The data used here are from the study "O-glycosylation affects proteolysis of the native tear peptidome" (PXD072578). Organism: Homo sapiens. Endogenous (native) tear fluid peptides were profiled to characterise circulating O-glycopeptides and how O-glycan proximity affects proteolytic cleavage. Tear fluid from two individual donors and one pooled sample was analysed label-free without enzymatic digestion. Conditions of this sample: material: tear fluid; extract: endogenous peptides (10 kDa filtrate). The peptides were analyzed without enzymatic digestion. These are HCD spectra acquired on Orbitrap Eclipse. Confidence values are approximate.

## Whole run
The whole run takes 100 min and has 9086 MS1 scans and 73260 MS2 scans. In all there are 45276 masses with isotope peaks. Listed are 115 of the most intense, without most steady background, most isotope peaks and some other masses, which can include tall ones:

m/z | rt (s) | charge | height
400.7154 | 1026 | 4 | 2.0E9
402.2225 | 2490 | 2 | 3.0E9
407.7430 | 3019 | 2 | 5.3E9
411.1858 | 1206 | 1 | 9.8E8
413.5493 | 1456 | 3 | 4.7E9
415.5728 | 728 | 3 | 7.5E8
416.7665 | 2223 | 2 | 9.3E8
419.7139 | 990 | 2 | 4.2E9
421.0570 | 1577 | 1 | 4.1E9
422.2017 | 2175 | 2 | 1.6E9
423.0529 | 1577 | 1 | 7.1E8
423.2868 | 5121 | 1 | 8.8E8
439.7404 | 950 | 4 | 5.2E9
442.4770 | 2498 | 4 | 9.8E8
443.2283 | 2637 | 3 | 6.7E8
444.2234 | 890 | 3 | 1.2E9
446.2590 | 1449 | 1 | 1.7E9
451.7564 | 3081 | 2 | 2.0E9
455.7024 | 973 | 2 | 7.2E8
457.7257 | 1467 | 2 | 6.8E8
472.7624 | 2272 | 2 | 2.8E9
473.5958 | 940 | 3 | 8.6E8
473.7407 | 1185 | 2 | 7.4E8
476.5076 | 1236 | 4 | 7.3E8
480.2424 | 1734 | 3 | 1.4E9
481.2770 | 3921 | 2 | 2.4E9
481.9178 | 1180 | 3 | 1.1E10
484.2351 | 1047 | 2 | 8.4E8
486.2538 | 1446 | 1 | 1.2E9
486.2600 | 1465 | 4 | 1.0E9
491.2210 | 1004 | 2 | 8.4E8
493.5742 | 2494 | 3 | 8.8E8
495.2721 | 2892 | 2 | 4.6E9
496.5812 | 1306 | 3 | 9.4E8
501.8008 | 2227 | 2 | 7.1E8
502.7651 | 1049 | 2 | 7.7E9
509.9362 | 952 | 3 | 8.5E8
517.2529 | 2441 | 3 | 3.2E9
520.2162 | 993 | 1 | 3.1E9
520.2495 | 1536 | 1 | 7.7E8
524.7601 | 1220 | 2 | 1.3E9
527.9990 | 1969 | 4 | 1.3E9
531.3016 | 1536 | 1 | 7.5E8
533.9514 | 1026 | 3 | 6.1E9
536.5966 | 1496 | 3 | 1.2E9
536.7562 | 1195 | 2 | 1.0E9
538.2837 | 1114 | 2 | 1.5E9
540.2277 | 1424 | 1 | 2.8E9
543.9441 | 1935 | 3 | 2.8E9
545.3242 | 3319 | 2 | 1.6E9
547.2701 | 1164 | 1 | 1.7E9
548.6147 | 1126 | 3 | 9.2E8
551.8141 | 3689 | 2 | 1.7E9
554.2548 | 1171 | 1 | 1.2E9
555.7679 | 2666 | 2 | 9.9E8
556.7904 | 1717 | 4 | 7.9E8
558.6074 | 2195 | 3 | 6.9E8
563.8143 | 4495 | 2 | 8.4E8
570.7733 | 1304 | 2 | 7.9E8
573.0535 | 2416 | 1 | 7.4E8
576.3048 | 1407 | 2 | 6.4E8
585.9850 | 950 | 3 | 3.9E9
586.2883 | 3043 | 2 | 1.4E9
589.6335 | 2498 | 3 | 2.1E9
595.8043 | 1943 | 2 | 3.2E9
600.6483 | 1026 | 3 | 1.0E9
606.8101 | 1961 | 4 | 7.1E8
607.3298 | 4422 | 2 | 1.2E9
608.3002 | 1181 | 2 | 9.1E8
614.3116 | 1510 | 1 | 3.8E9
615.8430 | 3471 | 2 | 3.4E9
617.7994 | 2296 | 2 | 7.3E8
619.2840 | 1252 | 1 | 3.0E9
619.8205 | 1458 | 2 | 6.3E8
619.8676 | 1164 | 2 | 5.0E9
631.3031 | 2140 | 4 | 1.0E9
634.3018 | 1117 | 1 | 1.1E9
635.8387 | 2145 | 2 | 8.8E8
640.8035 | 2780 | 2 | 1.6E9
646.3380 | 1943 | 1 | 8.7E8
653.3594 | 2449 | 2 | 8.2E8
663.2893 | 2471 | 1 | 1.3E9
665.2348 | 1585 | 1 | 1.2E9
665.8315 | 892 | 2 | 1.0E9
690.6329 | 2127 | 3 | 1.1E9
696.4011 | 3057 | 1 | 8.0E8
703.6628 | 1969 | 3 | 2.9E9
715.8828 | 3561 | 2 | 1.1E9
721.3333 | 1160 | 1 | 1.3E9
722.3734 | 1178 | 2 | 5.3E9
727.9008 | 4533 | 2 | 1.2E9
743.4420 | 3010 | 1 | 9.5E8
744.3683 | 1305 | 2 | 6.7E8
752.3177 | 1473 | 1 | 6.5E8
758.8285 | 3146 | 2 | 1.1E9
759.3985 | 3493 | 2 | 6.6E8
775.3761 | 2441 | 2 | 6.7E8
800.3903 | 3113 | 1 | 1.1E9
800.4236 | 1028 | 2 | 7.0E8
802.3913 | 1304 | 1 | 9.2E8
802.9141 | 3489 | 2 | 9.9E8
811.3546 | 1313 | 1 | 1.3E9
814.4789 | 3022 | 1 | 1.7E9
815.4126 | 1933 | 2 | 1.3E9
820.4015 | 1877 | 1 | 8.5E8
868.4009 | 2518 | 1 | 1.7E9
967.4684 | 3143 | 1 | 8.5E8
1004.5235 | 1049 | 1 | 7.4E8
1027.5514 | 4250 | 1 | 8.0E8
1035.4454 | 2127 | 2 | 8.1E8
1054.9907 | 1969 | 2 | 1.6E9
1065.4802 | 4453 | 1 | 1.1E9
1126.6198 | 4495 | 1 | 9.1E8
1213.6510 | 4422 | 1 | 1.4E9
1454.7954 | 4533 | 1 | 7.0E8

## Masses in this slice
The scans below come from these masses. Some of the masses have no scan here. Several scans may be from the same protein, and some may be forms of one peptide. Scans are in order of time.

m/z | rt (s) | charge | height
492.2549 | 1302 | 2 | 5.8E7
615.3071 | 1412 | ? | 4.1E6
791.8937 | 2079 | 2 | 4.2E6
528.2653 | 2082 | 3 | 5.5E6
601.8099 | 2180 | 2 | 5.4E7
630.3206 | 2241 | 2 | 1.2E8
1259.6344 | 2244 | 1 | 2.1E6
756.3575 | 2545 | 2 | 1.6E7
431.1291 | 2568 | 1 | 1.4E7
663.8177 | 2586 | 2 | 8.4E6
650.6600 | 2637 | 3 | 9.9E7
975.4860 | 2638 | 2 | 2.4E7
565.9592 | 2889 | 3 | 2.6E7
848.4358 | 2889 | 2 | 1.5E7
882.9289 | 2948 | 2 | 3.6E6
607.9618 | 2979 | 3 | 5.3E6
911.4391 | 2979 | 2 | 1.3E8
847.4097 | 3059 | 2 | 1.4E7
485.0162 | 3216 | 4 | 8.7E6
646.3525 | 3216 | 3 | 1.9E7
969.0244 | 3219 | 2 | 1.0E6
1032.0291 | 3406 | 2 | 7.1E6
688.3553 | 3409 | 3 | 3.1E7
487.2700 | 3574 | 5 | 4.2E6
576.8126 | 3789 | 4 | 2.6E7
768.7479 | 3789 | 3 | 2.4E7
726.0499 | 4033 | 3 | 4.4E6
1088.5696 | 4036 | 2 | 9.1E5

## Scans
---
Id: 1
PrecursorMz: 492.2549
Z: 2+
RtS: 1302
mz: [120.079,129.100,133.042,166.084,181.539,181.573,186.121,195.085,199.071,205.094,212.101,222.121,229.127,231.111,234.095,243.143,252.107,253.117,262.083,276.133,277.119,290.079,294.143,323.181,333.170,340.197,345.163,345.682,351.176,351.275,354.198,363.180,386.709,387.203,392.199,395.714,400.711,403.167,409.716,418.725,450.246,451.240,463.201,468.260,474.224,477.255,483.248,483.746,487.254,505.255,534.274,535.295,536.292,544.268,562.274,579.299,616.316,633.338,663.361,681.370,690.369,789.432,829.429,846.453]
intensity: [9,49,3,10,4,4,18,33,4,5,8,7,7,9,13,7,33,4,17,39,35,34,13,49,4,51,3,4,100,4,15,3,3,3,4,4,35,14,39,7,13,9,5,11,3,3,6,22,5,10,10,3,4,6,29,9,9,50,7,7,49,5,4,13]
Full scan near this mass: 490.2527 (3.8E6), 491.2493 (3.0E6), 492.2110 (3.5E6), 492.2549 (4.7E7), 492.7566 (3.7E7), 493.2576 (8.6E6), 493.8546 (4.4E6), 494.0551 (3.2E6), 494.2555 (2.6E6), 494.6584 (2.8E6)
Peptide candidates:
  HGGVPGGKQF: secure
Labelled peaks:
m/z 120.079: imm F
m/z 166.084: y1+
m/z 195.085: b2+
m/z 212.101: int. PGG
m/z 234.095: b3-H2O+
m/z 243.143: int. GGK
m/z 252.107: b3+
m/z 276.133: y2-H2O+
m/z 277.119: y2-NH3+
m/z 294.143: y2+
m/z 323.181: a4+
m/z 333.170: b4-H2O+
m/z 340.197: int. PGGK
m/z 345.682: b8++
m/z 351.176: b4+
m/z 386.709: y8-NH3++
m/z 400.711: b9-H2O++
m/z 409.716: b9++
m/z 468.260: int. PGGKQ
m/z 477.255: a6+
m/z 483.248: prec-H2O++
m/z 483.746: prec-NH3++
m/z 505.255: b6+
m/z 534.274: a7+
m/z 536.292: y5+
m/z 544.268: b7-H2O+
m/z 562.274: b7+
m/z 616.316: y6-NH3+
m/z 633.338: y6+
m/z 690.369: b8+
m/z 789.432: y8+
m/z 829.429: y9-NH3+
m/z 846.453: y9+

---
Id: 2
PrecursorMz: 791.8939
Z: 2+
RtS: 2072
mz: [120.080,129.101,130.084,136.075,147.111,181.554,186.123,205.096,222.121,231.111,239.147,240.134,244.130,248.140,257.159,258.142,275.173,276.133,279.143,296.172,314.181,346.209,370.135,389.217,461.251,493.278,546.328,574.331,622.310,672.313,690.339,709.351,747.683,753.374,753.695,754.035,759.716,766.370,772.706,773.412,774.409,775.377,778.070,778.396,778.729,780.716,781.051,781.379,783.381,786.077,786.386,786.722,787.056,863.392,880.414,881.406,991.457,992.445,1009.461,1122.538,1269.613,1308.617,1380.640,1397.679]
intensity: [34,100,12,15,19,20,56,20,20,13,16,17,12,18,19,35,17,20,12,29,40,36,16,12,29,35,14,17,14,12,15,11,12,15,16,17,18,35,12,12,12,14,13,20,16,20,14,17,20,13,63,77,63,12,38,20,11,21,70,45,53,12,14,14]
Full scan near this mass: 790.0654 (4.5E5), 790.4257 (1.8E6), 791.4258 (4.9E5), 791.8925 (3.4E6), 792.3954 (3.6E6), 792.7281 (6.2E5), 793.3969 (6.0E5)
Peptide candidates:
  GKQFIENGSEFAQK: secure
Labelled peaks:
m/z 120.080: imm F
m/z 129.101: y1-H2O+
m/z 130.084: y1-NH3+
m/z 147.111: y1+
m/z 186.123: b2+
m/z 248.140: int. QF-CO
m/z 257.159: y2-H2O+
m/z 258.142: y2-NH3+
m/z 275.173: y2+
m/z 276.133: int. QF
m/z 296.172: b3-H2O+
m/z 314.181: b3+
m/z 346.209: y3+
m/z 389.217: int. QFI
m/z 461.251: b4+
m/z 493.278: y4+
m/z 574.331: b5+
m/z 622.310: y5+
m/z 690.339: y12-H2O++
m/z 709.351: y6+
m/z 766.370: y7+
m/z 783.381: prec-NH3++
m/z 863.392: y8-NH3+
m/z 880.414: y8+
m/z 991.457: y9-H2O+
m/z 992.445: y9-NH3+
m/z 1009.461: y9+
m/z 1122.538: y10+
m/z 1269.613: y11+
m/z 1308.617: b12+
m/z 1380.640: y12-NH3+
m/z 1397.679: y12+

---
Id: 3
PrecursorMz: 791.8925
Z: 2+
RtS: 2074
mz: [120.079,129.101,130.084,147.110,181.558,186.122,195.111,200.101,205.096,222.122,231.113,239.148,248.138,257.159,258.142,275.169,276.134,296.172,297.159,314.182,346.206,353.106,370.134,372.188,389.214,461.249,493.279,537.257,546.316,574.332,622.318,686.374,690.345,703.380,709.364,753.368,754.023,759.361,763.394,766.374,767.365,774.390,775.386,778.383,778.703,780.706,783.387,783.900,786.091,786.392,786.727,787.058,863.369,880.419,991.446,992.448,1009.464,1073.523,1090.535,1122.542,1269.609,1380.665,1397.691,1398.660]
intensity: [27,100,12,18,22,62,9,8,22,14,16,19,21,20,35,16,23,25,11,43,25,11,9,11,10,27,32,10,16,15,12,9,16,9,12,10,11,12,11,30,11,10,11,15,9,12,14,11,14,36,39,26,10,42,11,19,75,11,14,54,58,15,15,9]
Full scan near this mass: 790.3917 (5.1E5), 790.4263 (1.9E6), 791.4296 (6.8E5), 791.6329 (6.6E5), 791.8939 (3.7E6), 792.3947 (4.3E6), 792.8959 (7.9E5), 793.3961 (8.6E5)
The same precursor as scan 2 and at about the same time. Recurring here: scan 2's y5+, y6+, y7+, y8+, y9+, y10+, y11+ and y12+.
Peptide candidates:
  GKQFIENGSEFAQK: secure
Labelled peaks:
m/z 120.079: imm F
m/z 129.101: y1-H2O+
m/z 130.084: y1-NH3+
m/z 147.110: y1+
m/z 186.122: b2+
m/z 200.101: int. AQ
m/z 248.138: int. QF-CO
m/z 257.159: y2-H2O+
m/z 258.142: y2-NH3+
m/z 275.169: y2+
m/z 276.134: int. QF
m/z 296.172: b3-H2O+
m/z 297.159: b3-NH3+
m/z 314.182: b3+
m/z 346.206: y3+
m/z 461.249: b4+
m/z 493.279: y4+
m/z 537.257: b10-NH3++
m/z 574.332: b5+
m/z 622.318: y5+
m/z 690.345: y12-H2O++
m/z 703.380: b6+
m/z 709.364: y6+
m/z 763.394: y13++
m/z 766.374: y7+
m/z 783.387: prec-NH3++
m/z 880.419: y8+
m/z 991.446: y9-H2O+
m/z 992.448: y9-NH3+
m/z 1009.464: y9+
m/z 1090.535: b10+
m/z 1122.542: y10+
m/z 1269.609: y11+
m/z 1380.665: y12-NH3+
m/z 1397.691: y12+

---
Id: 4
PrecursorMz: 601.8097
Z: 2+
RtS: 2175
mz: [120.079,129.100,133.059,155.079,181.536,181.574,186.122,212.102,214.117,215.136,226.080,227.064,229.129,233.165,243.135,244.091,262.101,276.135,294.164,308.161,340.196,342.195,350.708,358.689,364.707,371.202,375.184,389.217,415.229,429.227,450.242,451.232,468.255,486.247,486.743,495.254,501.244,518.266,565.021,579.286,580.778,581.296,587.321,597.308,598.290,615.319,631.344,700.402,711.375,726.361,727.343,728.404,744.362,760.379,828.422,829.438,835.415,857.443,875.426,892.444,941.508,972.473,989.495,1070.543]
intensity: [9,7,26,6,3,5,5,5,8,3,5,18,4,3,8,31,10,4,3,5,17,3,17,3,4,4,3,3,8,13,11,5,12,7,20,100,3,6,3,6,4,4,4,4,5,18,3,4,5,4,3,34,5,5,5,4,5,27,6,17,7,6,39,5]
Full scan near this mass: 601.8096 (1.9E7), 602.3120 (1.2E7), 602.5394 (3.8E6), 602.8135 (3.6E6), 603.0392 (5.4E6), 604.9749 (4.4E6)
Peptide candidates:
  GGVPGGKQFIEN: secure
Labelled peaks:
m/z 120.079: imm F
m/z 133.059: y1+
m/z 155.079: int. PG
m/z 186.122: a3+
m/z 212.102: int. PGG
m/z 214.117: b3+
m/z 244.091: y2-H2O+
m/z 262.101: y2+
m/z 340.196: int. PGGK
m/z 371.202: int. GGKQ
m/z 375.184: y3+
m/z 389.217: int. QFI
m/z 468.255: int. PGGKQ
m/z 486.247: y9-H2O++
m/z 486.743: y9-NH3++
m/z 495.254: y9++
m/z 615.319: int. PGGKQF
m/z 760.379: y6-H2O+
m/z 828.422: b9+
m/z 835.415: y7+
m/z 875.426: y8-NH3+
m/z 892.444: y8+
m/z 941.508: b10+
m/z 972.473: y9-NH3+
m/z 989.495: y9+
m/z 1070.543: b11+

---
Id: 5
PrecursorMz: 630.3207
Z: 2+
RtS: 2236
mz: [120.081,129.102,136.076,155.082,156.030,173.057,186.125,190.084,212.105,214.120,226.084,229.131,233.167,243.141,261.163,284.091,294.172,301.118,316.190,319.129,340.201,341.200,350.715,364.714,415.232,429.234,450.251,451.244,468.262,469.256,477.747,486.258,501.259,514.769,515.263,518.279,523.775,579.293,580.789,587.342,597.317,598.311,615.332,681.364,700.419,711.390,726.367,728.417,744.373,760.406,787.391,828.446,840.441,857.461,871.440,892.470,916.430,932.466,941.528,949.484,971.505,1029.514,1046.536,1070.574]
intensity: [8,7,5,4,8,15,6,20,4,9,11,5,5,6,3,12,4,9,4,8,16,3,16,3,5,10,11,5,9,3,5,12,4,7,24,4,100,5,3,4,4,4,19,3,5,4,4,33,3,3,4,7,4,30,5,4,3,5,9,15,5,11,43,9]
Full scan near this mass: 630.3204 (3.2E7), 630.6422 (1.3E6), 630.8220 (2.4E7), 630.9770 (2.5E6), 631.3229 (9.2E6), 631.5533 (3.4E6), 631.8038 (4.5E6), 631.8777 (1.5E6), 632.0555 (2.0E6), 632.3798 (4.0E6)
Compared with scan 4, the neutral mass is about 57.02 Da heavier. Shared peaks include that scan's b3+ and b10+. Shifted by that mass, divided by the ion's charge: that scan's y1+ to 190.084 (y2+ here), y2+ to 319.129 (y3+ here), y8+ to 949.484 (y9+ here), y9+ to 1046.536 (y10+ here), y9++ to 523.775 (y10++ here).
Peptide candidates:
  GGVPGGKQFIENG: secure
Labelled peaks:
m/z 120.081: imm F
m/z 155.082: int. PG
m/z 173.057: y2-NH3+
m/z 186.125: a3+
m/z 190.084: y2+
m/z 212.105: int. PGG
m/z 214.120: b3+
m/z 233.167: int. FI-CO
m/z 261.163: int. FI
m/z 301.118: y3-H2O+
m/z 319.129: y3+
m/z 340.201: int. PGGK
m/z 468.262: int. PGGKQ
m/z 514.769: y10-H2O++
m/z 515.263: y10-NH3++
m/z 523.775: y10++
m/z 579.293: y5+
m/z 615.332: int. PGGKQF
m/z 681.364: b8+
m/z 828.446: b9+
m/z 892.470: y8+
m/z 932.466: y9-NH3+
m/z 941.528: b10+
m/z 949.484: y9+
m/z 1029.514: y10-NH3+
m/z 1046.536: y10+
m/z 1070.574: b11+

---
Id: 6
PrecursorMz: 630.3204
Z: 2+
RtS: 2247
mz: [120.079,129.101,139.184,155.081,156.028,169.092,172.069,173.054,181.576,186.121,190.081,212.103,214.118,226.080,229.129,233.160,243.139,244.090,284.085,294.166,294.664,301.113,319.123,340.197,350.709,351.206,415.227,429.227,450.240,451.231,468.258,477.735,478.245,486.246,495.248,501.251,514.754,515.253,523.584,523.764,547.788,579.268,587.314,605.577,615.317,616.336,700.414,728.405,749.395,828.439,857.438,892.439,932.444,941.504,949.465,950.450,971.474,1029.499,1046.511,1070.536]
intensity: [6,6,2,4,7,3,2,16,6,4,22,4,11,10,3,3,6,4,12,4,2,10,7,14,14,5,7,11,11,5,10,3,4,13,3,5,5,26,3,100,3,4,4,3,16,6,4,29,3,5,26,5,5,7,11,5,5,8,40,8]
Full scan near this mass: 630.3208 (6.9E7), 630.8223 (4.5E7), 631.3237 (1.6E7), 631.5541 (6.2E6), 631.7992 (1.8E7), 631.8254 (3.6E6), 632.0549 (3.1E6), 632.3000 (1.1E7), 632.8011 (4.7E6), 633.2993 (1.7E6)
Same precursor as scan 5 and at about the same time. The peaks in common include scan 5's b3+, b9+, y2+, y3+, y9+ and y10++.
Peptide candidates:
  GGVPGGKQFIENG: secure
Labelled peaks:
m/z 120.079: imm F
m/z 155.081: int. PG
m/z 172.069: y2-H2O+
m/z 173.054: y2-NH3+
m/z 186.121: a3+
m/z 190.081: y2+
m/z 212.103: int. PGG
m/z 214.118: b3+
m/z 226.080: int. EN-H2O
m/z 244.090: int. EN
m/z 301.113: y3-H2O+
m/z 319.123: y3+
m/z 340.197: int. PGGK
m/z 514.754: y10-H2O++
m/z 515.253: y10-NH3++
m/z 523.764: y10++
m/z 579.268: y5+
m/z 615.317: int. PGGKQF
m/z 828.439: b9+
m/z 892.439: y8+
m/z 932.444: y9-NH3+
m/z 941.504: b10+
m/z 949.465: y9+
m/z 1029.499: y10-NH3+
m/z 1046.511: y10+
m/z 1070.536: b11+

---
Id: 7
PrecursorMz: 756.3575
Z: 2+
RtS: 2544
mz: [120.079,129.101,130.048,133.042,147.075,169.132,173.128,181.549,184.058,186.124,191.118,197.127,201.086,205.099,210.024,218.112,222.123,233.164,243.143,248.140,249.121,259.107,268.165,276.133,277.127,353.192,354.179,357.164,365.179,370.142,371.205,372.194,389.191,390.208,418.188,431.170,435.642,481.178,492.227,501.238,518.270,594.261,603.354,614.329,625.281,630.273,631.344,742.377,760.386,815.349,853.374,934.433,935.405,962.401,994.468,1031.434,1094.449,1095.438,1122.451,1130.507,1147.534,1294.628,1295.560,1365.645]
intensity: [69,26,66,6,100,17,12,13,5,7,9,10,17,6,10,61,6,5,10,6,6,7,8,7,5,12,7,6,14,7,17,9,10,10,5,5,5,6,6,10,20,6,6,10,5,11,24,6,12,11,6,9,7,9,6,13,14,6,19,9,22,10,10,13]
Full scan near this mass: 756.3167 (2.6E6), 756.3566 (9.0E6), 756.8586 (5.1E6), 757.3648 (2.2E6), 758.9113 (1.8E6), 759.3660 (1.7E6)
Peptide candidates:
  GGKQFIENGSEFAQ: secure
Labelled peaks:
m/z 120.079: imm F
m/z 130.048: y1-NH3+
m/z 147.075: y1+
m/z 186.124: int. GK
m/z 201.086: y2-NH3+
m/z 218.112: y2+
m/z 243.143: b3+
m/z 248.140: int. QF-CO
m/z 276.133: int. QF
m/z 353.192: b4-H2O+
m/z 354.179: b4-NH3+
m/z 365.179: y3+
m/z 371.205: b4+
m/z 372.194: b7-NH3++
m/z 501.238: b5-NH3+
m/z 518.270: b5+
m/z 603.354: a6+
m/z 614.329: b6-NH3+
m/z 631.344: b6+
m/z 742.377: b7-H2O+
m/z 760.386: b7+
m/z 1130.507: b11-NH3+
m/z 1147.534: b11+
m/z 1294.628: b12+
m/z 1365.645: b13+

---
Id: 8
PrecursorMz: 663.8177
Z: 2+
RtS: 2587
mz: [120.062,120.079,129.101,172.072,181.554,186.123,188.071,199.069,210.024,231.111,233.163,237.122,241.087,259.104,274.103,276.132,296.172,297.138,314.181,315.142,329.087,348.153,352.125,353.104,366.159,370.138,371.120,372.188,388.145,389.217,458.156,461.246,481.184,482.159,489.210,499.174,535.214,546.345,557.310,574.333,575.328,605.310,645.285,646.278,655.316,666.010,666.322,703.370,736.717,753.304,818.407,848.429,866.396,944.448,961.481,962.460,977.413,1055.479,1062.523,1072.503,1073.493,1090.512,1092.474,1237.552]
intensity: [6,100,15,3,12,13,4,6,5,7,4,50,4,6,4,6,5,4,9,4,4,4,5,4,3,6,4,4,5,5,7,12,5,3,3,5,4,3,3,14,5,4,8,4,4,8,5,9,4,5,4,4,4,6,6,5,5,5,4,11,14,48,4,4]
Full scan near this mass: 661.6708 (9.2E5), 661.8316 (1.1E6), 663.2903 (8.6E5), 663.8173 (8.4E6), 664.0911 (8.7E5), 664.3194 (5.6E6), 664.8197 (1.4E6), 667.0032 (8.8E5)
Relative to scan 3, this peptide measures about 256.15 Da lighter. The peaks in common include that scan's b2+, b3+, b4+, b5+, b6+ and b10+. Shifted by that mass: scan 3's y4+ to 237.122 (y2+ here), y5+ to 366.159 (y3+ here), y9+ to 753.304 (y7+ here), y10+ to 866.396 (y8+ here).
Peptide candidates:
  GKQFIENGSEFA: secure
Labelled peaks:
m/z 120.079: imm F
m/z 172.072: int. NG
m/z 186.123: b2+
m/z 237.122: y2+
m/z 259.104: int. NGS
m/z 274.103: int. GSE
m/z 276.132: int. QF
m/z 296.172: b3-H2O+
m/z 314.181: b3+
m/z 348.153: y3-H2O+
m/z 366.159: y3+
m/z 388.145: int. ENGS
m/z 389.217: int. QFI
m/z 461.246: b4+
m/z 557.310: b5-NH3+
m/z 574.333: b5+
m/z 703.370: b6+
m/z 753.304: y7+
m/z 866.396: y8+
m/z 944.448: b9-NH3+
m/z 961.481: b9+
m/z 1062.523: a10+
m/z 1072.503: b10-H2O+
m/z 1073.493: b10-NH3+
m/z 1090.512: b10+

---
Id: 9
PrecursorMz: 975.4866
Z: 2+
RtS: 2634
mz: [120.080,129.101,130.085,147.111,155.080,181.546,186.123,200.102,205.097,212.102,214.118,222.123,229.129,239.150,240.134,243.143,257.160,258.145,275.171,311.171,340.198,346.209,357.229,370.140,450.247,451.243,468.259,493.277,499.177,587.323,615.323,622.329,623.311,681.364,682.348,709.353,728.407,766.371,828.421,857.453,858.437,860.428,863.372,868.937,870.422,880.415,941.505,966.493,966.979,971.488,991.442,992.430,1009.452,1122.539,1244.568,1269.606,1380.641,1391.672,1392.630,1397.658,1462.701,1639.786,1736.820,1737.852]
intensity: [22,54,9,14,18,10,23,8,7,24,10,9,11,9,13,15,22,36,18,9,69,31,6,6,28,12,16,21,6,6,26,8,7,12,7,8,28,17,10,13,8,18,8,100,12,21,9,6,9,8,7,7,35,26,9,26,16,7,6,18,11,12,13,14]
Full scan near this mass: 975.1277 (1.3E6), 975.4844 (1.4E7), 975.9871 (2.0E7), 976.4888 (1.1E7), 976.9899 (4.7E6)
Against scan 2, this peptide measures about 367.19 Da heavier. Shared peaks include scan 2's y4+, y6+, y7+, y8+, y9+, y10+, y11+ and y12+. Moved by the same mass: that scan's b3+ to 681.364 (b8+ here), b4+ to 828.421 (b9+ here), b5+ to 941.505 (b10+ here).
Peptide candidates:
  GGVPGGKQFIENGSEFAQK: secure
Labelled peaks:
m/z 120.080: imm F
m/z 129.101: y1-H2O+
m/z 130.085: y1-NH3+
m/z 147.111: y1+
m/z 155.080: int. PG
m/z 186.123: a3+
m/z 200.102: int. AQ
m/z 212.102: int. PGG
m/z 214.118: b3+
m/z 243.143: int. GGK
m/z 257.160: y2-H2O+
m/z 258.145: y2-NH3+
m/z 275.171: y2+
m/z 311.171: b4+
m/z 340.198: int. PGGK
m/z 346.209: y3+
m/z 493.277: y4+
m/z 615.323: int. PGGKQF
m/z 622.329: y5+
m/z 681.364: b8+
m/z 709.353: y6+
m/z 766.371: y7+
m/z 828.421: b9+
m/z 860.428: y16-NH3++
m/z 868.937: y16++
m/z 880.415: y8+
m/z 941.505: b10+
m/z 966.493: prec-H2O++
m/z 966.979: prec-NH3++
m/z 991.442: y9-H2O+
m/z 992.430: y9-NH3+
m/z 1009.452: y9+
m/z 1122.539: y10+
m/z 1269.606: y11+
m/z 1380.641: y12-NH3+
m/z 1397.658: y12+
m/z 1639.786: y15+

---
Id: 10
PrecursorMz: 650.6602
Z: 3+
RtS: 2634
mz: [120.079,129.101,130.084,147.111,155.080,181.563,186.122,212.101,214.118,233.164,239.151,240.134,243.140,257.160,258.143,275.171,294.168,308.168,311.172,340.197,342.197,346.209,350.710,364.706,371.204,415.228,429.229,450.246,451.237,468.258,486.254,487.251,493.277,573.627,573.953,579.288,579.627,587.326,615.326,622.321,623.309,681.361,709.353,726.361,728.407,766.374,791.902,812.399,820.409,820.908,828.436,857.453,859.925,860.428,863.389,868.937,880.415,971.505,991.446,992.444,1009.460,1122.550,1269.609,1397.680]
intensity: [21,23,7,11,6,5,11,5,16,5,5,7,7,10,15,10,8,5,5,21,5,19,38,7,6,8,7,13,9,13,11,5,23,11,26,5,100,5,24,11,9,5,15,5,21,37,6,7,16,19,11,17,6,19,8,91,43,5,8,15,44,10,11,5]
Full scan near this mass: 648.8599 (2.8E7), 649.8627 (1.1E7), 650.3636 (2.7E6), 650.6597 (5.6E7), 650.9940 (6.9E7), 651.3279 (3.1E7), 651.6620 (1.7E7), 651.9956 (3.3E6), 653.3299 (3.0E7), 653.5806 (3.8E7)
Same neutral mass as scan 9, in a different charge state and at about the same time. Shared peaks include scan 9's y6+, y7+, y8+, y9+, y10+, y11+, y12+ and y16++.
Peptide candidates:
  GGVPGGKQFIENGSEFAQK: secure
Labelled peaks:
m/z 120.079: imm F
m/z 130.084: y1-NH3+
m/z 147.111: y1+
m/z 155.080: int. PG
m/z 186.122: a3+
m/z 214.118: b3+
m/z 257.160: y2-H2O+
m/z 258.143: y2-NH3+
m/z 275.171: y2+
m/z 311.172: b4+
m/z 340.197: int. PGGK
m/z 346.209: y3+
m/z 371.204: int. GGKQ
m/z 468.258: int. PGGKQ
m/z 493.277: y4+
m/z 579.627: y16+++
m/z 615.326: int. PGGKQF
m/z 622.321: y5+
m/z 681.361: b8+
m/z 709.353: y6+
m/z 766.374: y7+
m/z 791.902: y14++
m/z 820.409: y15++
m/z 820.908: y15++ 13C
m/z 828.436: b9+
m/z 859.925: y16-H2O++
m/z 860.428: y16-NH3++
m/z 863.389: y8-NH3+
m/z 868.937: y16++
m/z 880.415: y8+
m/z 991.446: y9-H2O+
m/z 992.444: y9-NH3+
m/z 1009.460: y9+
m/z 1122.550: y10+
m/z 1269.609: y11+
m/z 1397.680: y12+

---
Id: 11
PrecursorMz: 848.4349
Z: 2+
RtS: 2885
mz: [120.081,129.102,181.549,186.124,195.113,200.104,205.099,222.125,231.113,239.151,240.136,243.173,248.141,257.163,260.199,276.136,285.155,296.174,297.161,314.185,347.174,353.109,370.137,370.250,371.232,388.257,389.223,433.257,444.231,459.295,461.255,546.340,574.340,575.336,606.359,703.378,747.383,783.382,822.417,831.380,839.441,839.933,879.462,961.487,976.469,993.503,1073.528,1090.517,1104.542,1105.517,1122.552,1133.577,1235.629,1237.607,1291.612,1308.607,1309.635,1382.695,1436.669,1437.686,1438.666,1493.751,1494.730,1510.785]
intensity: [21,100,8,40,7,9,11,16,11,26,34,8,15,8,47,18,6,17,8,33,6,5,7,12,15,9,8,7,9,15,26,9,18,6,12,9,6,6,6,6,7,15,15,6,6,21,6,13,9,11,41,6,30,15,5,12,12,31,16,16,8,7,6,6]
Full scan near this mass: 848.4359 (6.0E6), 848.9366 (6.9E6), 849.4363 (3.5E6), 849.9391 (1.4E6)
Compared with scan 2, the neutral mass is about 113.08 Da heavier. Shared peaks include scan 2's b2+, b3+, b4+, b5+ and b12+. Moved by the same mass: that scan's y1+ to 260.199 (y2+ here), y2+ to 388.257 (y3+ here), y3+ to 459.295 (y4+ here), y4+ to 606.359 (y5+ here), y7+ to 879.462 (y8+ here).
Peptide candidates:
  GKQFIENGSEFAQKL: secure
Labelled peaks:
m/z 120.081: imm F
m/z 186.124: b2+
m/z 200.104: int. AQ
m/z 243.173: y2-NH3+
m/z 248.141: int. QF-CO
m/z 257.163: int. KQ
m/z 260.199: y2+
m/z 276.136: int. QF
m/z 296.174: b3-H2O+
m/z 297.161: b3-NH3+
m/z 314.185: b3+
m/z 347.174: int. FAQ
m/z 370.250: y3-H2O+
m/z 371.232: y3-NH3+
m/z 388.257: y3+
m/z 389.223: int. QFI
m/z 433.257: a4+
m/z 444.231: b4-NH3+
m/z 459.295: y4+
m/z 461.255: b4+
m/z 546.340: a5+
m/z 574.340: b5+
m/z 606.359: y5+
m/z 703.378: b6+
m/z 839.441: prec-H2O++
m/z 839.933: prec-NH3++
m/z 879.462: y8+
m/z 961.487: b9+
m/z 976.469: y9-NH3+
m/z 993.503: y9+
m/z 1090.517: b10+
m/z 1104.542: y10-H2O+
m/z 1105.517: y10-NH3+
m/z 1122.552: y10+
m/z 1235.629: y11+
m/z 1237.607: b11+
m/z 1291.612: b12-NH3+
m/z 1308.607: b12+
m/z 1382.695: y12+
m/z 1436.669: b13+
m/z 1493.751: y13-NH3+

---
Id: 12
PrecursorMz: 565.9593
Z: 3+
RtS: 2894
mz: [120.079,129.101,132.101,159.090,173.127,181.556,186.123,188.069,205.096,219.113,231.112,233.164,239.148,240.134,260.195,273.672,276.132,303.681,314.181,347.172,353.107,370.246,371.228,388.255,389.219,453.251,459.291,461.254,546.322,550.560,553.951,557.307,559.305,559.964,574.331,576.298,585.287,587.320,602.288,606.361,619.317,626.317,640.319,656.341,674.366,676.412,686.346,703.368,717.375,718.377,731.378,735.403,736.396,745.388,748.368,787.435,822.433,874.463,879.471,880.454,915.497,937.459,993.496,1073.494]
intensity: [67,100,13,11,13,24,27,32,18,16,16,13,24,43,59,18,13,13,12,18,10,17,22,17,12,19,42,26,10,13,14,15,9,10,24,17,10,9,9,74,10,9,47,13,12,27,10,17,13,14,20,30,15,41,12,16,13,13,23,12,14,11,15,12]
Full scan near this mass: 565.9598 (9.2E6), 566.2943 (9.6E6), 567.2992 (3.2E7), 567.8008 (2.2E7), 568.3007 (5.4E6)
The same neutral mass as scan 11, in a different charge state and at about the same time. The peaks in common include that scan's b4+, b5+, b6+, y2+, y3+, y4+, y5+ and y9+.
Peptide candidates:
  GKQFIENGSEFAQKL: secure
Labelled peaks:
m/z 120.079: imm F
m/z 132.101: y1+
m/z 186.123: b2+
m/z 219.113: int. FA
m/z 260.195: y2+
m/z 276.132: int. QF
m/z 303.681: y5++
m/z 314.181: b3+
m/z 347.172: int. FAQ
m/z 370.246: y3-H2O+
m/z 371.228: y3-NH3+
m/z 388.255: y3+
m/z 389.219: int. QFI
m/z 459.291: y4+
m/z 461.254: b4+
m/z 557.307: b5-NH3+
m/z 559.964: prec-H2O+++
m/z 574.331: b5+
m/z 606.361: y5+
m/z 686.346: b6-NH3+
m/z 703.368: b6+
m/z 718.377: y6-NH3+
m/z 735.403: y6+
m/z 822.433: y7+
m/z 993.496: y9+
m/z 1073.494: b10-NH3+

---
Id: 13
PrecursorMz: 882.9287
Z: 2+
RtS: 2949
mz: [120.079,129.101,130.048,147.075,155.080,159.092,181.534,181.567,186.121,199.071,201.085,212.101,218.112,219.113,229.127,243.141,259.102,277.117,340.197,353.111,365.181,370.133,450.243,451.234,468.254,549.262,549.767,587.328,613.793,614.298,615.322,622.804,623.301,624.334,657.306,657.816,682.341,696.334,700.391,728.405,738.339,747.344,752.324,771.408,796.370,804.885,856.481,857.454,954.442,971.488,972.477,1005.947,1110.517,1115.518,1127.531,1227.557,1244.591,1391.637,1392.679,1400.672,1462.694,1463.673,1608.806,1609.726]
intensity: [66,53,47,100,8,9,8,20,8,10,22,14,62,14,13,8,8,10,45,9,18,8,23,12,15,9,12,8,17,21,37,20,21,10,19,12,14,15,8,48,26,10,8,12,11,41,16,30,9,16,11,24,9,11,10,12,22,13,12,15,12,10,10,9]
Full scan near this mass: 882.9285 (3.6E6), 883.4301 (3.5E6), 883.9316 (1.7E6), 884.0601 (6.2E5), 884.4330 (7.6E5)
Against scan 7, the neutral mass is about 253.14 Da heavier. The peaks in common include that scan's y1+, y2+ and y3+. Moved by the same mass: scan 7's b4+ to 624.334 (b7+ here), b5+ to 771.408 (b8+ here), b11+ to 1400.672 (b14+ here).
Peptide candidates:
  GVPGGKQFIENGSEFAQ: probable
Labelled peaks:
m/z 120.079: imm F
m/z 129.101: a2+
m/z 130.048: y1-NH3+
m/z 147.075: y1+
m/z 201.085: y2-NH3+
m/z 212.101: int. PGG
m/z 218.112: y2+
m/z 259.102: int. NGS
m/z 340.197: int. PGGK
m/z 365.181: y3+
m/z 468.254: int. PGGKQ
m/z 615.322: int. PGGKQF
m/z 624.334: b7+
m/z 747.344: y14-H2O++
m/z 752.324: y7+
m/z 771.408: b8+
m/z 796.370: y15-NH3++
m/z 804.885: y15++
m/z 1400.672: b14+

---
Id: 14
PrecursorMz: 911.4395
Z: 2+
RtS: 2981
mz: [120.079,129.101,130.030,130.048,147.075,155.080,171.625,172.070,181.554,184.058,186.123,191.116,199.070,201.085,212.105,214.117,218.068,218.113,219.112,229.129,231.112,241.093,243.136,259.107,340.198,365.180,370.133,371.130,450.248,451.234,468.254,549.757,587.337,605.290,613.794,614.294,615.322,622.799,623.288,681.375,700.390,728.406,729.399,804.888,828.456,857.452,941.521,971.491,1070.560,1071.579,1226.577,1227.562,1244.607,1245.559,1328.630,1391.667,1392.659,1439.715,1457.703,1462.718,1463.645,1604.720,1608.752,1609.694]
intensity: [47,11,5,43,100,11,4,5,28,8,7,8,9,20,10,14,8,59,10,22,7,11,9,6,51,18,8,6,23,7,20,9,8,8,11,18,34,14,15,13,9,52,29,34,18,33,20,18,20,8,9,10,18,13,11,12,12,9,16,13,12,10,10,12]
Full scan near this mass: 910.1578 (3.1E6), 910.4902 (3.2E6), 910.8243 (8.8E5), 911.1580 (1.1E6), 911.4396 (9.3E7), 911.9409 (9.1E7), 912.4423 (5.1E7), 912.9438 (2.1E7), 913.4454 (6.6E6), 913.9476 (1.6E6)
Compared with scan 13, this peptide measures about 57.02 Da heavier. The peaks in common include that scan's y1+, y2+, y3+ and y15++. Moved by the same mass: that scan's b14+ to 1457.703 (b15+ here).
Peptide candidates:
  GGVPGGKQFIENGSEFAQ: probable
Labelled peaks:
m/z 120.079: imm F
m/z 130.048: y1-NH3+
m/z 147.075: y1+
m/z 186.123: a3+
m/z 201.085: y2-NH3+
m/z 214.117: b3+
m/z 218.113: y2+
m/z 340.198: int. PGGK
m/z 365.180: y3+
m/z 468.254: int. PGGKQ
m/z 615.322: int. PGGKQF
m/z 681.375: b8+
m/z 804.888: y15++
m/z 941.521: b10+
m/z 1070.560: b11+
m/z 1439.715: b15-H2O+
m/z 1457.703: b15+
m/z 1608.752: y15+

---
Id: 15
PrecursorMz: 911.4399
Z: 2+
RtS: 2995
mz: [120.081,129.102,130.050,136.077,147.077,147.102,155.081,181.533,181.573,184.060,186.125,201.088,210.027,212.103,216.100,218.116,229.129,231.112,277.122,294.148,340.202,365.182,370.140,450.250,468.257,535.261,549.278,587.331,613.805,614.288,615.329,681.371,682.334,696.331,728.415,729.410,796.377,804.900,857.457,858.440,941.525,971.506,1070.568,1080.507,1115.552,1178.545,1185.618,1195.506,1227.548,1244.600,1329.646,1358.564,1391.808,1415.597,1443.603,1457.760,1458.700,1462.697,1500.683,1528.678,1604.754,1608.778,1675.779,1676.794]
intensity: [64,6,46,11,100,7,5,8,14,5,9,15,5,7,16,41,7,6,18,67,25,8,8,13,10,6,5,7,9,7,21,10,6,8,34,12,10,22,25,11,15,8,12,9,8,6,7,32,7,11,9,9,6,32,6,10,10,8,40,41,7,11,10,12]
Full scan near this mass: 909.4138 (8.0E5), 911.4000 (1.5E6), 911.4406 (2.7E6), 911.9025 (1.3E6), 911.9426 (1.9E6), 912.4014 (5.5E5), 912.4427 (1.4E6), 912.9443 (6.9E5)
The same precursor as scan 14 and at about the same time. The peaks in common include that scan's b8+, b10+, b11+, y1+, y2+, y3+, y15+ and y15++.
Peptide candidates:
  GGVPGGKQFIENGSEFAQ: probable
Labelled peaks:
m/z 120.081: imm F
m/z 130.050: y1-NH3+
m/z 147.077: y1+
m/z 186.125: a3+
m/z 201.088: y2-NH3+
m/z 212.103: int. PGG
m/z 218.116: y2+
m/z 340.202: int. PGGK
m/z 365.182: y3+
m/z 468.257: int. PGGKQ
m/z 615.329: int. PGGKQF
m/z 681.371: b8+
m/z 796.377: y15-NH3++
m/z 804.900: y15++
m/z 941.525: b10+
m/z 1070.568: b11+
m/z 1604.754: b16+
m/z 1608.778: y15+
m/z 1675.779: b17+
m/z 1676.794: b17+ 13C
Probable co-eluting peptide: TNYNAGDRSTDYGIFQ (2+, m/z 911.40): b2+ 216.100, y2+ 294.148, b11+ 1195.506, b12+ 1358.564, b13+ 1415.597, b14+ 1528.678

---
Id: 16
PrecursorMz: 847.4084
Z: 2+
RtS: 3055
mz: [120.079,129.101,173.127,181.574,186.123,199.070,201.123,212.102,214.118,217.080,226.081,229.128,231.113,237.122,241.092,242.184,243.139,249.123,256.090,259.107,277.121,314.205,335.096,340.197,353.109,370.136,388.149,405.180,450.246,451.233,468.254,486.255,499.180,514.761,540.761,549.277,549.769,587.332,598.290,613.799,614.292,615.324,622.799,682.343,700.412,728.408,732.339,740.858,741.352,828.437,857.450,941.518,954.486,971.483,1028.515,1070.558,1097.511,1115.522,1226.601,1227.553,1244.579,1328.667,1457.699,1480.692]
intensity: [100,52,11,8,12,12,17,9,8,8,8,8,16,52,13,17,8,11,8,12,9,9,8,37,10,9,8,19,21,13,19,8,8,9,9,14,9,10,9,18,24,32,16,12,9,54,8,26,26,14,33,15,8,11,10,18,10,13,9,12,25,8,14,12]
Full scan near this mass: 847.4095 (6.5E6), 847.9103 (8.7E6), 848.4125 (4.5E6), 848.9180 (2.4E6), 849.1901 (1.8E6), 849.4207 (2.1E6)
Against scan 14, this peptide measures about 128.06 Da lighter. The peaks in common include scan 14's b3+, b10+, b11+ and b15+. Shifted by that mass, divided by the ion's charge: that scan's y3+ to 237.122 (y2+ here), y15+ to 1480.692 (y14+ here), y15++ to 740.858 (y14++ here).
Peptide candidates:
  GGVPGGKQFIENGSEFA: probable
Labelled peaks:
m/z 120.079: imm F
m/z 186.123: a3+
m/z 212.102: int. PGG
m/z 214.118: b3+
m/z 237.122: y2+
m/z 340.197: int. PGGK
m/z 468.254: int. PGGKQ
m/z 615.324: int. PGGKQF
m/z 732.339: y14-NH3++
m/z 740.858: y14++
m/z 828.437: b9+
m/z 941.518: b10+
m/z 1070.558: b11+
m/z 1328.667: b14+
m/z 1457.699: b15+
m/z 1480.692: y14+

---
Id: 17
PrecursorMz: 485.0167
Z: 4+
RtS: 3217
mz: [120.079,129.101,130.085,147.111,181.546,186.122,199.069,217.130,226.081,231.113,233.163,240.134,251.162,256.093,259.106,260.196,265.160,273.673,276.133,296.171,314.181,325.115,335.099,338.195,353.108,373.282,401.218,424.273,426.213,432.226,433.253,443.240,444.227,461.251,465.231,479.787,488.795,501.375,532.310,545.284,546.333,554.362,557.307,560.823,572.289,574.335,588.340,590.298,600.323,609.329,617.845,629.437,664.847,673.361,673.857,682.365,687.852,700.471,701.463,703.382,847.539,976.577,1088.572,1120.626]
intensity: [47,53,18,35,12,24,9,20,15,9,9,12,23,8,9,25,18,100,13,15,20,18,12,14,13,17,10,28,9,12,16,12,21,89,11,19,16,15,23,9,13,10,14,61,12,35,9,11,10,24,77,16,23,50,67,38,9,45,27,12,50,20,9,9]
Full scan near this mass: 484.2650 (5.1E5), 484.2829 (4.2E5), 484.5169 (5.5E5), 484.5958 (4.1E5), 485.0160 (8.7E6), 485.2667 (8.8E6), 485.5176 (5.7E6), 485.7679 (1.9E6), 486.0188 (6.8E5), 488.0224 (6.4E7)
Compared with scan 12, this peptide measures about 241.18 Da heavier. The peaks in common include that scan's b2+, b3+, b4+, b5+ and b6+. Shifted by that mass: scan 12's y1+ to 373.282 (y3+ here), y2+ to 501.375 (y4+ here), y3+ to 629.437 (y5+ here), y4+ to 700.471 (y6+ here), y5+ to 847.539 (y7+ here).
Peptide candidates:
  GKQFIENGSEFAQKLLK: secure
Labelled peaks:
m/z 120.079: imm F
m/z 129.101: y1-H2O+
m/z 130.085: y1-NH3+
m/z 147.111: y1+
m/z 186.122: b2+
m/z 259.106: int. NGS
m/z 260.196: y2+
m/z 276.133: int. QF
m/z 296.171: b3-H2O+
m/z 314.181: b3+
m/z 373.282: y3+
m/z 424.273: y7++
m/z 433.253: a4+
m/z 443.240: b4-H2O+
m/z 444.227: b4-NH3+
m/z 461.251: b4+
m/z 479.787: y8-H2O++
m/z 488.795: y8++
m/z 501.375: y4+
m/z 532.310: y9++
m/z 557.307: b5-NH3+
m/z 560.823: y10++
m/z 574.335: b5+
m/z 609.329: y11-NH3++
m/z 617.845: y11++
m/z 629.437: y5+
m/z 673.361: y12-H2O++
m/z 673.857: y12-NH3++
m/z 682.365: y12++
m/z 700.471: y6+
m/z 703.382: b6+
m/z 847.539: y7+
m/z 976.577: y8+
m/z 1120.626: y10+

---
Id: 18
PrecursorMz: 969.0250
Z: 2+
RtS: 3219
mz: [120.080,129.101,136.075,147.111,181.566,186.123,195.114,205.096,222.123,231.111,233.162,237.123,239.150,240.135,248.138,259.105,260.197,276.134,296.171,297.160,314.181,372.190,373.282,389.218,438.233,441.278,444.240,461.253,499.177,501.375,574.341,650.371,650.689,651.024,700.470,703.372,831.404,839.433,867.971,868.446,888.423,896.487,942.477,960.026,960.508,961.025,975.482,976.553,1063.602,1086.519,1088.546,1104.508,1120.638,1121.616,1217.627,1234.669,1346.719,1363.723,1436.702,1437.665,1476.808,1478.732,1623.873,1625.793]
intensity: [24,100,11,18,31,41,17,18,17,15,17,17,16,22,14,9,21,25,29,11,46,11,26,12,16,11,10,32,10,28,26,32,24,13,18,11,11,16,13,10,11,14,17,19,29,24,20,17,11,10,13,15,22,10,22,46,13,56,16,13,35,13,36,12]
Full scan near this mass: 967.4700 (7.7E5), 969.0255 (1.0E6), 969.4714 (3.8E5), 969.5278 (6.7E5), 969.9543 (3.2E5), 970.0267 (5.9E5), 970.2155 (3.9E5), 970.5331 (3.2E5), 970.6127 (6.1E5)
Same neutral mass as scan 17, in a different charge state and at about the same time. Shared peaks include that scan's b5+, b6+, y1+, y2+, y3+, y4+, y6+ and y10+.
Peptide candidates:
  GKQFIENGSEFAQKLLK: secure
Labelled peaks:
m/z 120.080: imm F
m/z 129.101: y1-H2O+
m/z 147.111: y1+
m/z 186.123: b2+
m/z 248.138: int. QF-CO
m/z 259.105: int. NGS
m/z 260.197: y2+
m/z 276.134: int. QF
m/z 296.171: b3-H2O+
m/z 297.160: b3-NH3+
m/z 314.181: b3+
m/z 373.282: y3+
m/z 389.218: int. QFI
m/z 441.278: int. AQKL
m/z 461.253: b4+
m/z 501.375: y4+
m/z 574.341: b5+
m/z 700.470: y6+
m/z 703.372: b6+
m/z 839.433: b15++
m/z 867.971: y15-NH3++
m/z 960.026: prec-H2O++
m/z 960.508: prec-NH3++
m/z 1063.602: y9+
m/z 1120.638: y10+
m/z 1234.669: y11+
m/z 1346.719: y12-NH3+
m/z 1363.723: y12+
m/z 1436.702: b13+
m/z 1476.808: y13+
m/z 1623.873: y14+

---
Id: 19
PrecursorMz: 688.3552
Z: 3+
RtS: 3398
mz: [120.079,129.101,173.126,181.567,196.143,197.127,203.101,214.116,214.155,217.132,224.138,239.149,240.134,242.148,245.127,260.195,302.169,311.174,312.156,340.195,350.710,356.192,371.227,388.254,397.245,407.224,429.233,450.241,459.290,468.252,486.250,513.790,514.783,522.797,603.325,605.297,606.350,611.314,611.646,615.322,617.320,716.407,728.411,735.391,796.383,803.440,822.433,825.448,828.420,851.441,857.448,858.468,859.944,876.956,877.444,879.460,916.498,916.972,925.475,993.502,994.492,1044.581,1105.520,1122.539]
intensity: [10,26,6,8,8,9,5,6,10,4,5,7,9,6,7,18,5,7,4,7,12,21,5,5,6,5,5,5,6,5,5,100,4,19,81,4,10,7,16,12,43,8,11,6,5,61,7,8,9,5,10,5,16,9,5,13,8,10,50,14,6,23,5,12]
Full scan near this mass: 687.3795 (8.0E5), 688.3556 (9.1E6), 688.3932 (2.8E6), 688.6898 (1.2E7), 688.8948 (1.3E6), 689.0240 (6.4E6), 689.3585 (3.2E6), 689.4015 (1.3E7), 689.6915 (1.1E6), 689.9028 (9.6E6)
Compared with scan 10, this peptide measures about 113.08 Da heavier. Recurring here: scan 10's b3+ and b4+. Shifted by that mass: scan 10's y1+ to 260.195 (y2+ here), y2+ to 388.254 (y3+ here), y3+ to 459.290 (y4+ here), y4+ to 606.350 (y5+ here), y5+ to 735.391 (y6+ here).
Peptide candidates:
  GGVPGGKQFIENGSEFAQKL: secure
Labelled peaks:
m/z 120.079: imm F
m/z 214.116: b3+
m/z 260.195: y2+
m/z 311.174: b4+
m/z 340.195: int. PGGK
m/z 371.227: y3-NH3+
m/z 388.254: y3+
m/z 459.290: y4+
m/z 468.252: int. PGGKQ
m/z 606.350: y5+
m/z 615.322: int. PGGKQF
m/z 617.320: y17+++
m/z 735.391: y6+
m/z 822.433: y7+
m/z 876.956: y16++
m/z 879.460: y8+
m/z 916.972: y17-NH3++
m/z 925.475: y17++
m/z 993.502: y9+
m/z 1105.520: y10-NH3+
m/z 1122.539: y10+

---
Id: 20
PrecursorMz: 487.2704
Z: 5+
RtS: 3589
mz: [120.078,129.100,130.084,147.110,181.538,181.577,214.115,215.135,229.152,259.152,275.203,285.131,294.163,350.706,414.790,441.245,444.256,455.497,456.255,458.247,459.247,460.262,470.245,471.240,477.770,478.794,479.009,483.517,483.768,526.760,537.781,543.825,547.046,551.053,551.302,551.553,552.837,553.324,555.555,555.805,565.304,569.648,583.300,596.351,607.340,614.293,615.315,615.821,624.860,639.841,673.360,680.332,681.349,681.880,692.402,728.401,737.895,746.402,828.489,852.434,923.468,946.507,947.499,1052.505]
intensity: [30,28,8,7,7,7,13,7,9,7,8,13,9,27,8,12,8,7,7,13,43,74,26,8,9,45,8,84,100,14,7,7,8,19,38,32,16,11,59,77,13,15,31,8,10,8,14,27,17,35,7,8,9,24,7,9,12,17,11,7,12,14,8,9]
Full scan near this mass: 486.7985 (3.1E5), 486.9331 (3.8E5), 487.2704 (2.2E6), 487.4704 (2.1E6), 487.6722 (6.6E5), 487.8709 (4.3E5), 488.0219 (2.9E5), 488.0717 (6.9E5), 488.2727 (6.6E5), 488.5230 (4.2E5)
Peptide candidates:
  GGVPGGKQFIENGSEFAQKLLKK: probable
Labelled peaks:
m/z 120.078: imm F
m/z 129.100: y1-H2O+
m/z 130.084: y1-NH3+
m/z 147.110: y1+
m/z 214.115: b3+
m/z 275.203: y2+
m/z 543.825: y9-H2O++
m/z 552.837: y9++
m/z 596.351: y10++
m/z 624.860: y11++
m/z 681.880: y12++
m/z 737.895: y13-NH3++
m/z 746.402: y13++

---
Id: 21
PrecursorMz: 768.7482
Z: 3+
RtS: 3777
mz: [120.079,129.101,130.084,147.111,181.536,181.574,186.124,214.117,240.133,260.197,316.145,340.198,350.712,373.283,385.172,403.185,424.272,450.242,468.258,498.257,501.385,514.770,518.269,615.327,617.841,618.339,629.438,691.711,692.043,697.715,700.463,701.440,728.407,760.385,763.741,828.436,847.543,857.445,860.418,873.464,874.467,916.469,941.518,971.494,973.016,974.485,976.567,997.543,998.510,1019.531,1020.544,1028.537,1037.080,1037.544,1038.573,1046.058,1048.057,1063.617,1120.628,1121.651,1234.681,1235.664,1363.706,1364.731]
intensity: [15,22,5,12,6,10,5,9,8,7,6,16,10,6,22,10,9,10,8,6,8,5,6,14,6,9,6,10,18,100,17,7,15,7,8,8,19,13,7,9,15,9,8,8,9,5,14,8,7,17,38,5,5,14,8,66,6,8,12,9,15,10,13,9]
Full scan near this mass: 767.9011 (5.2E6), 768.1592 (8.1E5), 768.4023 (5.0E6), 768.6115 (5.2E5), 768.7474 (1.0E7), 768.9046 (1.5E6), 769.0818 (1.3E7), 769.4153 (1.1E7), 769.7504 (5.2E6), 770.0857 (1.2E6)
Compared with scan 20, this peptide measures about 128.09 Da lighter. Shared peaks include that scan's b3+ and y1+. Moved by the same mass, divided by the ion's charge: scan 20's y12++ to 617.841 (y11++ here).
Peptide candidates:
  GGVPGGKQFIENGSEFAQKLLK: secure
Labelled peaks:
m/z 120.079: imm F
m/z 129.101: y1-H2O+
m/z 130.084: y1-NH3+
m/z 147.111: y1+
m/z 186.124: a3+
m/z 214.117: b3+
m/z 260.197: y2+
m/z 340.198: int. PGGK
m/z 373.283: y3+
m/z 424.272: y7++
m/z 468.258: int. PGGKQ
m/z 501.385: y4+
m/z 615.327: int. PGGKQF
m/z 617.841: y11++
m/z 618.339: y11++ 13C
m/z 629.438: y5+
m/z 697.715: y19+++
m/z 700.463: y6+
m/z 828.436: b9+
m/z 847.543: y7+
m/z 941.518: b10+
m/z 976.567: y8+
m/z 997.543: y18++
m/z 1037.080: y19-H2O++
m/z 1037.544: y19-NH3++
m/z 1046.058: y19++
m/z 1063.617: y9+
m/z 1120.628: y10+
m/z 1234.681: y11+
m/z 1363.706: y12+

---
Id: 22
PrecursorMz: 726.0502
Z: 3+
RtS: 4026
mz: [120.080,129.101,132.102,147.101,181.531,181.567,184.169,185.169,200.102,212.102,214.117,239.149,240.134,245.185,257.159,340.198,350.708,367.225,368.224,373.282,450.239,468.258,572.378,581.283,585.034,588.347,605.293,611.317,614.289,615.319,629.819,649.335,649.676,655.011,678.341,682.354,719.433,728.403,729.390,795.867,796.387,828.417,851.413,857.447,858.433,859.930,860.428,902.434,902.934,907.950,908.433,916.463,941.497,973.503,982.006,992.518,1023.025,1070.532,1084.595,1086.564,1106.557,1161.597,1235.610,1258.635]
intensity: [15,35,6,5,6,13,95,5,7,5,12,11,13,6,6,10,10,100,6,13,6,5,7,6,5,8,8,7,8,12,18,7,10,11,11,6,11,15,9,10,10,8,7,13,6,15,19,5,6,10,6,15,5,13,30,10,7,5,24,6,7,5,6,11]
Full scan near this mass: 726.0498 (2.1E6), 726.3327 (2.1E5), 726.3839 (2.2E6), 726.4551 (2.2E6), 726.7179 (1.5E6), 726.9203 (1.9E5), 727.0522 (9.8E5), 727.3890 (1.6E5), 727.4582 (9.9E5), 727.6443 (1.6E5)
Against scan 19, the neutral mass is about 113.09 Da heavier. Recurring here: scan 19's b3+. Moved by the same mass, divided by the ion's charge: that scan's y2+ to 373.282 (y3+ here), y4+ to 572.378 (y5+ here), y5+ to 719.433 (y6+ here), y10+ to 1235.610 (y11+ here), y17++ to 982.006 (y18++ here).
Peptide candidates:
  GGVPGGKQFIENGSEFAQKLL: probable
Labelled peaks:
m/z 120.080: imm F
m/z 132.102: y1+
m/z 214.117: b3+
m/z 245.185: y2+
m/z 373.282: y3+
m/z 468.258: y8++
m/z 572.378: y5+
m/z 655.011: y18+++
m/z 719.433: y6+
m/z 902.434: b18++
m/z 902.934: b18++ 13C
m/z 973.503: y18-NH3++
m/z 982.006: y18++
m/z 1023.025: b20++
m/z 1235.610: y11+

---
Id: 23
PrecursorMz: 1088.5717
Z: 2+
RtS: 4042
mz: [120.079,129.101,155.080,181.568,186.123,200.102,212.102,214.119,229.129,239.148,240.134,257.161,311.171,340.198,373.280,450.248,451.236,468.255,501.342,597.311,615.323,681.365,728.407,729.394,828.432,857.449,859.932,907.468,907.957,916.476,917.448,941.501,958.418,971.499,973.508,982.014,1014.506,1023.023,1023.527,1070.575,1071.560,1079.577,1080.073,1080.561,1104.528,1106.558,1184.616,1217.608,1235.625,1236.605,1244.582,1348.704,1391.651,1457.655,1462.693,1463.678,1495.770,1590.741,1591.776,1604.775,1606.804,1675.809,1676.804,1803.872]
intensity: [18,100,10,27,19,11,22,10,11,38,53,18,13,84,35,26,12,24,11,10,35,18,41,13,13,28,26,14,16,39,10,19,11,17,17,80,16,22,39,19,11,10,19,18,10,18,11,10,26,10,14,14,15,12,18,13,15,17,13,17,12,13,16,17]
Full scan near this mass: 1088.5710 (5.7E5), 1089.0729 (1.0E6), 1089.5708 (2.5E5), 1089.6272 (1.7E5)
Same neutral mass as scan 22, at another charge and at about the same time. Shared peaks include that scan's b3+, b20++, y3+, y11+ and y18++.
Peptide candidates:
  GGVPGGKQFIENGSEFAQKLL: secure
Labelled peaks:
m/z 120.079: imm F
m/z 186.123: a3+
m/z 212.102: int. PGG
m/z 214.119: b3+
m/z 311.171: b4+
m/z 340.198: int. PGGK
m/z 373.280: y3+
m/z 468.255: int. PGGKQ
m/z 501.342: y4+
m/z 615.323: int. PGGKQF
m/z 681.365: b8+
m/z 828.432: b9+
m/z 973.508: y18-NH3++
m/z 982.014: y18++
m/z 1014.506: b20-NH3++
m/z 1023.023: b20++
m/z 1023.527: b20++ 13C
m/z 1070.575: b11+
m/z 1079.577: prec-H2O++
m/z 1080.073: prec-NH3++
m/z 1184.616: b12+
m/z 1217.608: y11-H2O+
m/z 1235.625: y11+
m/z 1348.704: y12+
m/z 1495.770: y13+
m/z 1604.775: b16+
m/z 1606.804: y14-NH3+
m/z 1675.809: b17+
m/z 1676.804: b17+ 13C
m/z 1803.872: b18+

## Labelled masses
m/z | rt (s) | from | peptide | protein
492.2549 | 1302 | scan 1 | HGGVPGGKQF | LACRT
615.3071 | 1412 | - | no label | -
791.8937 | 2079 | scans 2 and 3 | GKQFIENGSEFAQK | LACRT
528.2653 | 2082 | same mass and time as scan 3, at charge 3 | GKQFIENGSEFAQK | LACRT
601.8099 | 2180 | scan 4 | GGVPGGKQFIEN | LACRT
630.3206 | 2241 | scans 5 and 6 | GGVPGGKQFIENG | LACRT
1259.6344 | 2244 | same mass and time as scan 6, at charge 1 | GGVPGGKQFIENG | LACRT
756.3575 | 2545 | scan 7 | GGKQFIENGSEFAQ | LACRT
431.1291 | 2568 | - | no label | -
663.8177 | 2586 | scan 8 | GKQFIENGSEFA | LACRT
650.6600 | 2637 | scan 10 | GGVPGGKQFIENGSEFAQK | LACRT
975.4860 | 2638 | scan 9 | GGVPGGKQFIENGSEFAQK | LACRT
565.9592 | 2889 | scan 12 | GKQFIENGSEFAQKL | LACRT
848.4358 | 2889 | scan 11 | GKQFIENGSEFAQKL | LACRT
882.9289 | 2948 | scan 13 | GVPGGKQFIENGSEFAQ | LACRT
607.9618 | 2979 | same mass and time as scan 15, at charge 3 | GGVPGGKQFIENGSEFAQ | LACRT
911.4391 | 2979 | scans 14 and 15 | GGVPGGKQFIENGSEFAQ | LACRT
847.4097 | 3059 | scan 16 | GGVPGGKQFIENGSEFA | LACRT
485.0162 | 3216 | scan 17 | GKQFIENGSEFAQKLLK | LACRT
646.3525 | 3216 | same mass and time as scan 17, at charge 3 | GKQFIENGSEFAQKLLK | LACRT
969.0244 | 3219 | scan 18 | GKQFIENGSEFAQKLLK | LACRT
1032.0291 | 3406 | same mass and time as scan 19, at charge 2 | GGVPGGKQFIENGSEFAQKL | LACRT
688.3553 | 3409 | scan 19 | GGVPGGKQFIENGSEFAQKL | LACRT
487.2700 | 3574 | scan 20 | GGVPGGKQFIENGSEFAQKLLKK | LACRT
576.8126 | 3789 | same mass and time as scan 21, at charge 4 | GGVPGGKQFIENGSEFAQKLLK | LACRT
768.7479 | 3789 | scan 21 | GGVPGGKQFIENGSEFAQKLLK | LACRT
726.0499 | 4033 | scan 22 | GGVPGGKQFIENGSEFAQKLL | LACRT
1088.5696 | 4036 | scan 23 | GGVPGGKQFIENGSEFAQKLL | LACRT

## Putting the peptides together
- Scans 1, 2, 3, 4, 5, 6, 7, 8, 9, 10, 11, 12, 13, 14, 15, 16, 17, 18, 19, 20, 21, 22 and 23: 16 peptides of Extracellular glycoprotein lacritin (LACRT, Q9GZZ8). These scans cover residues 107-130 of its 138 residues.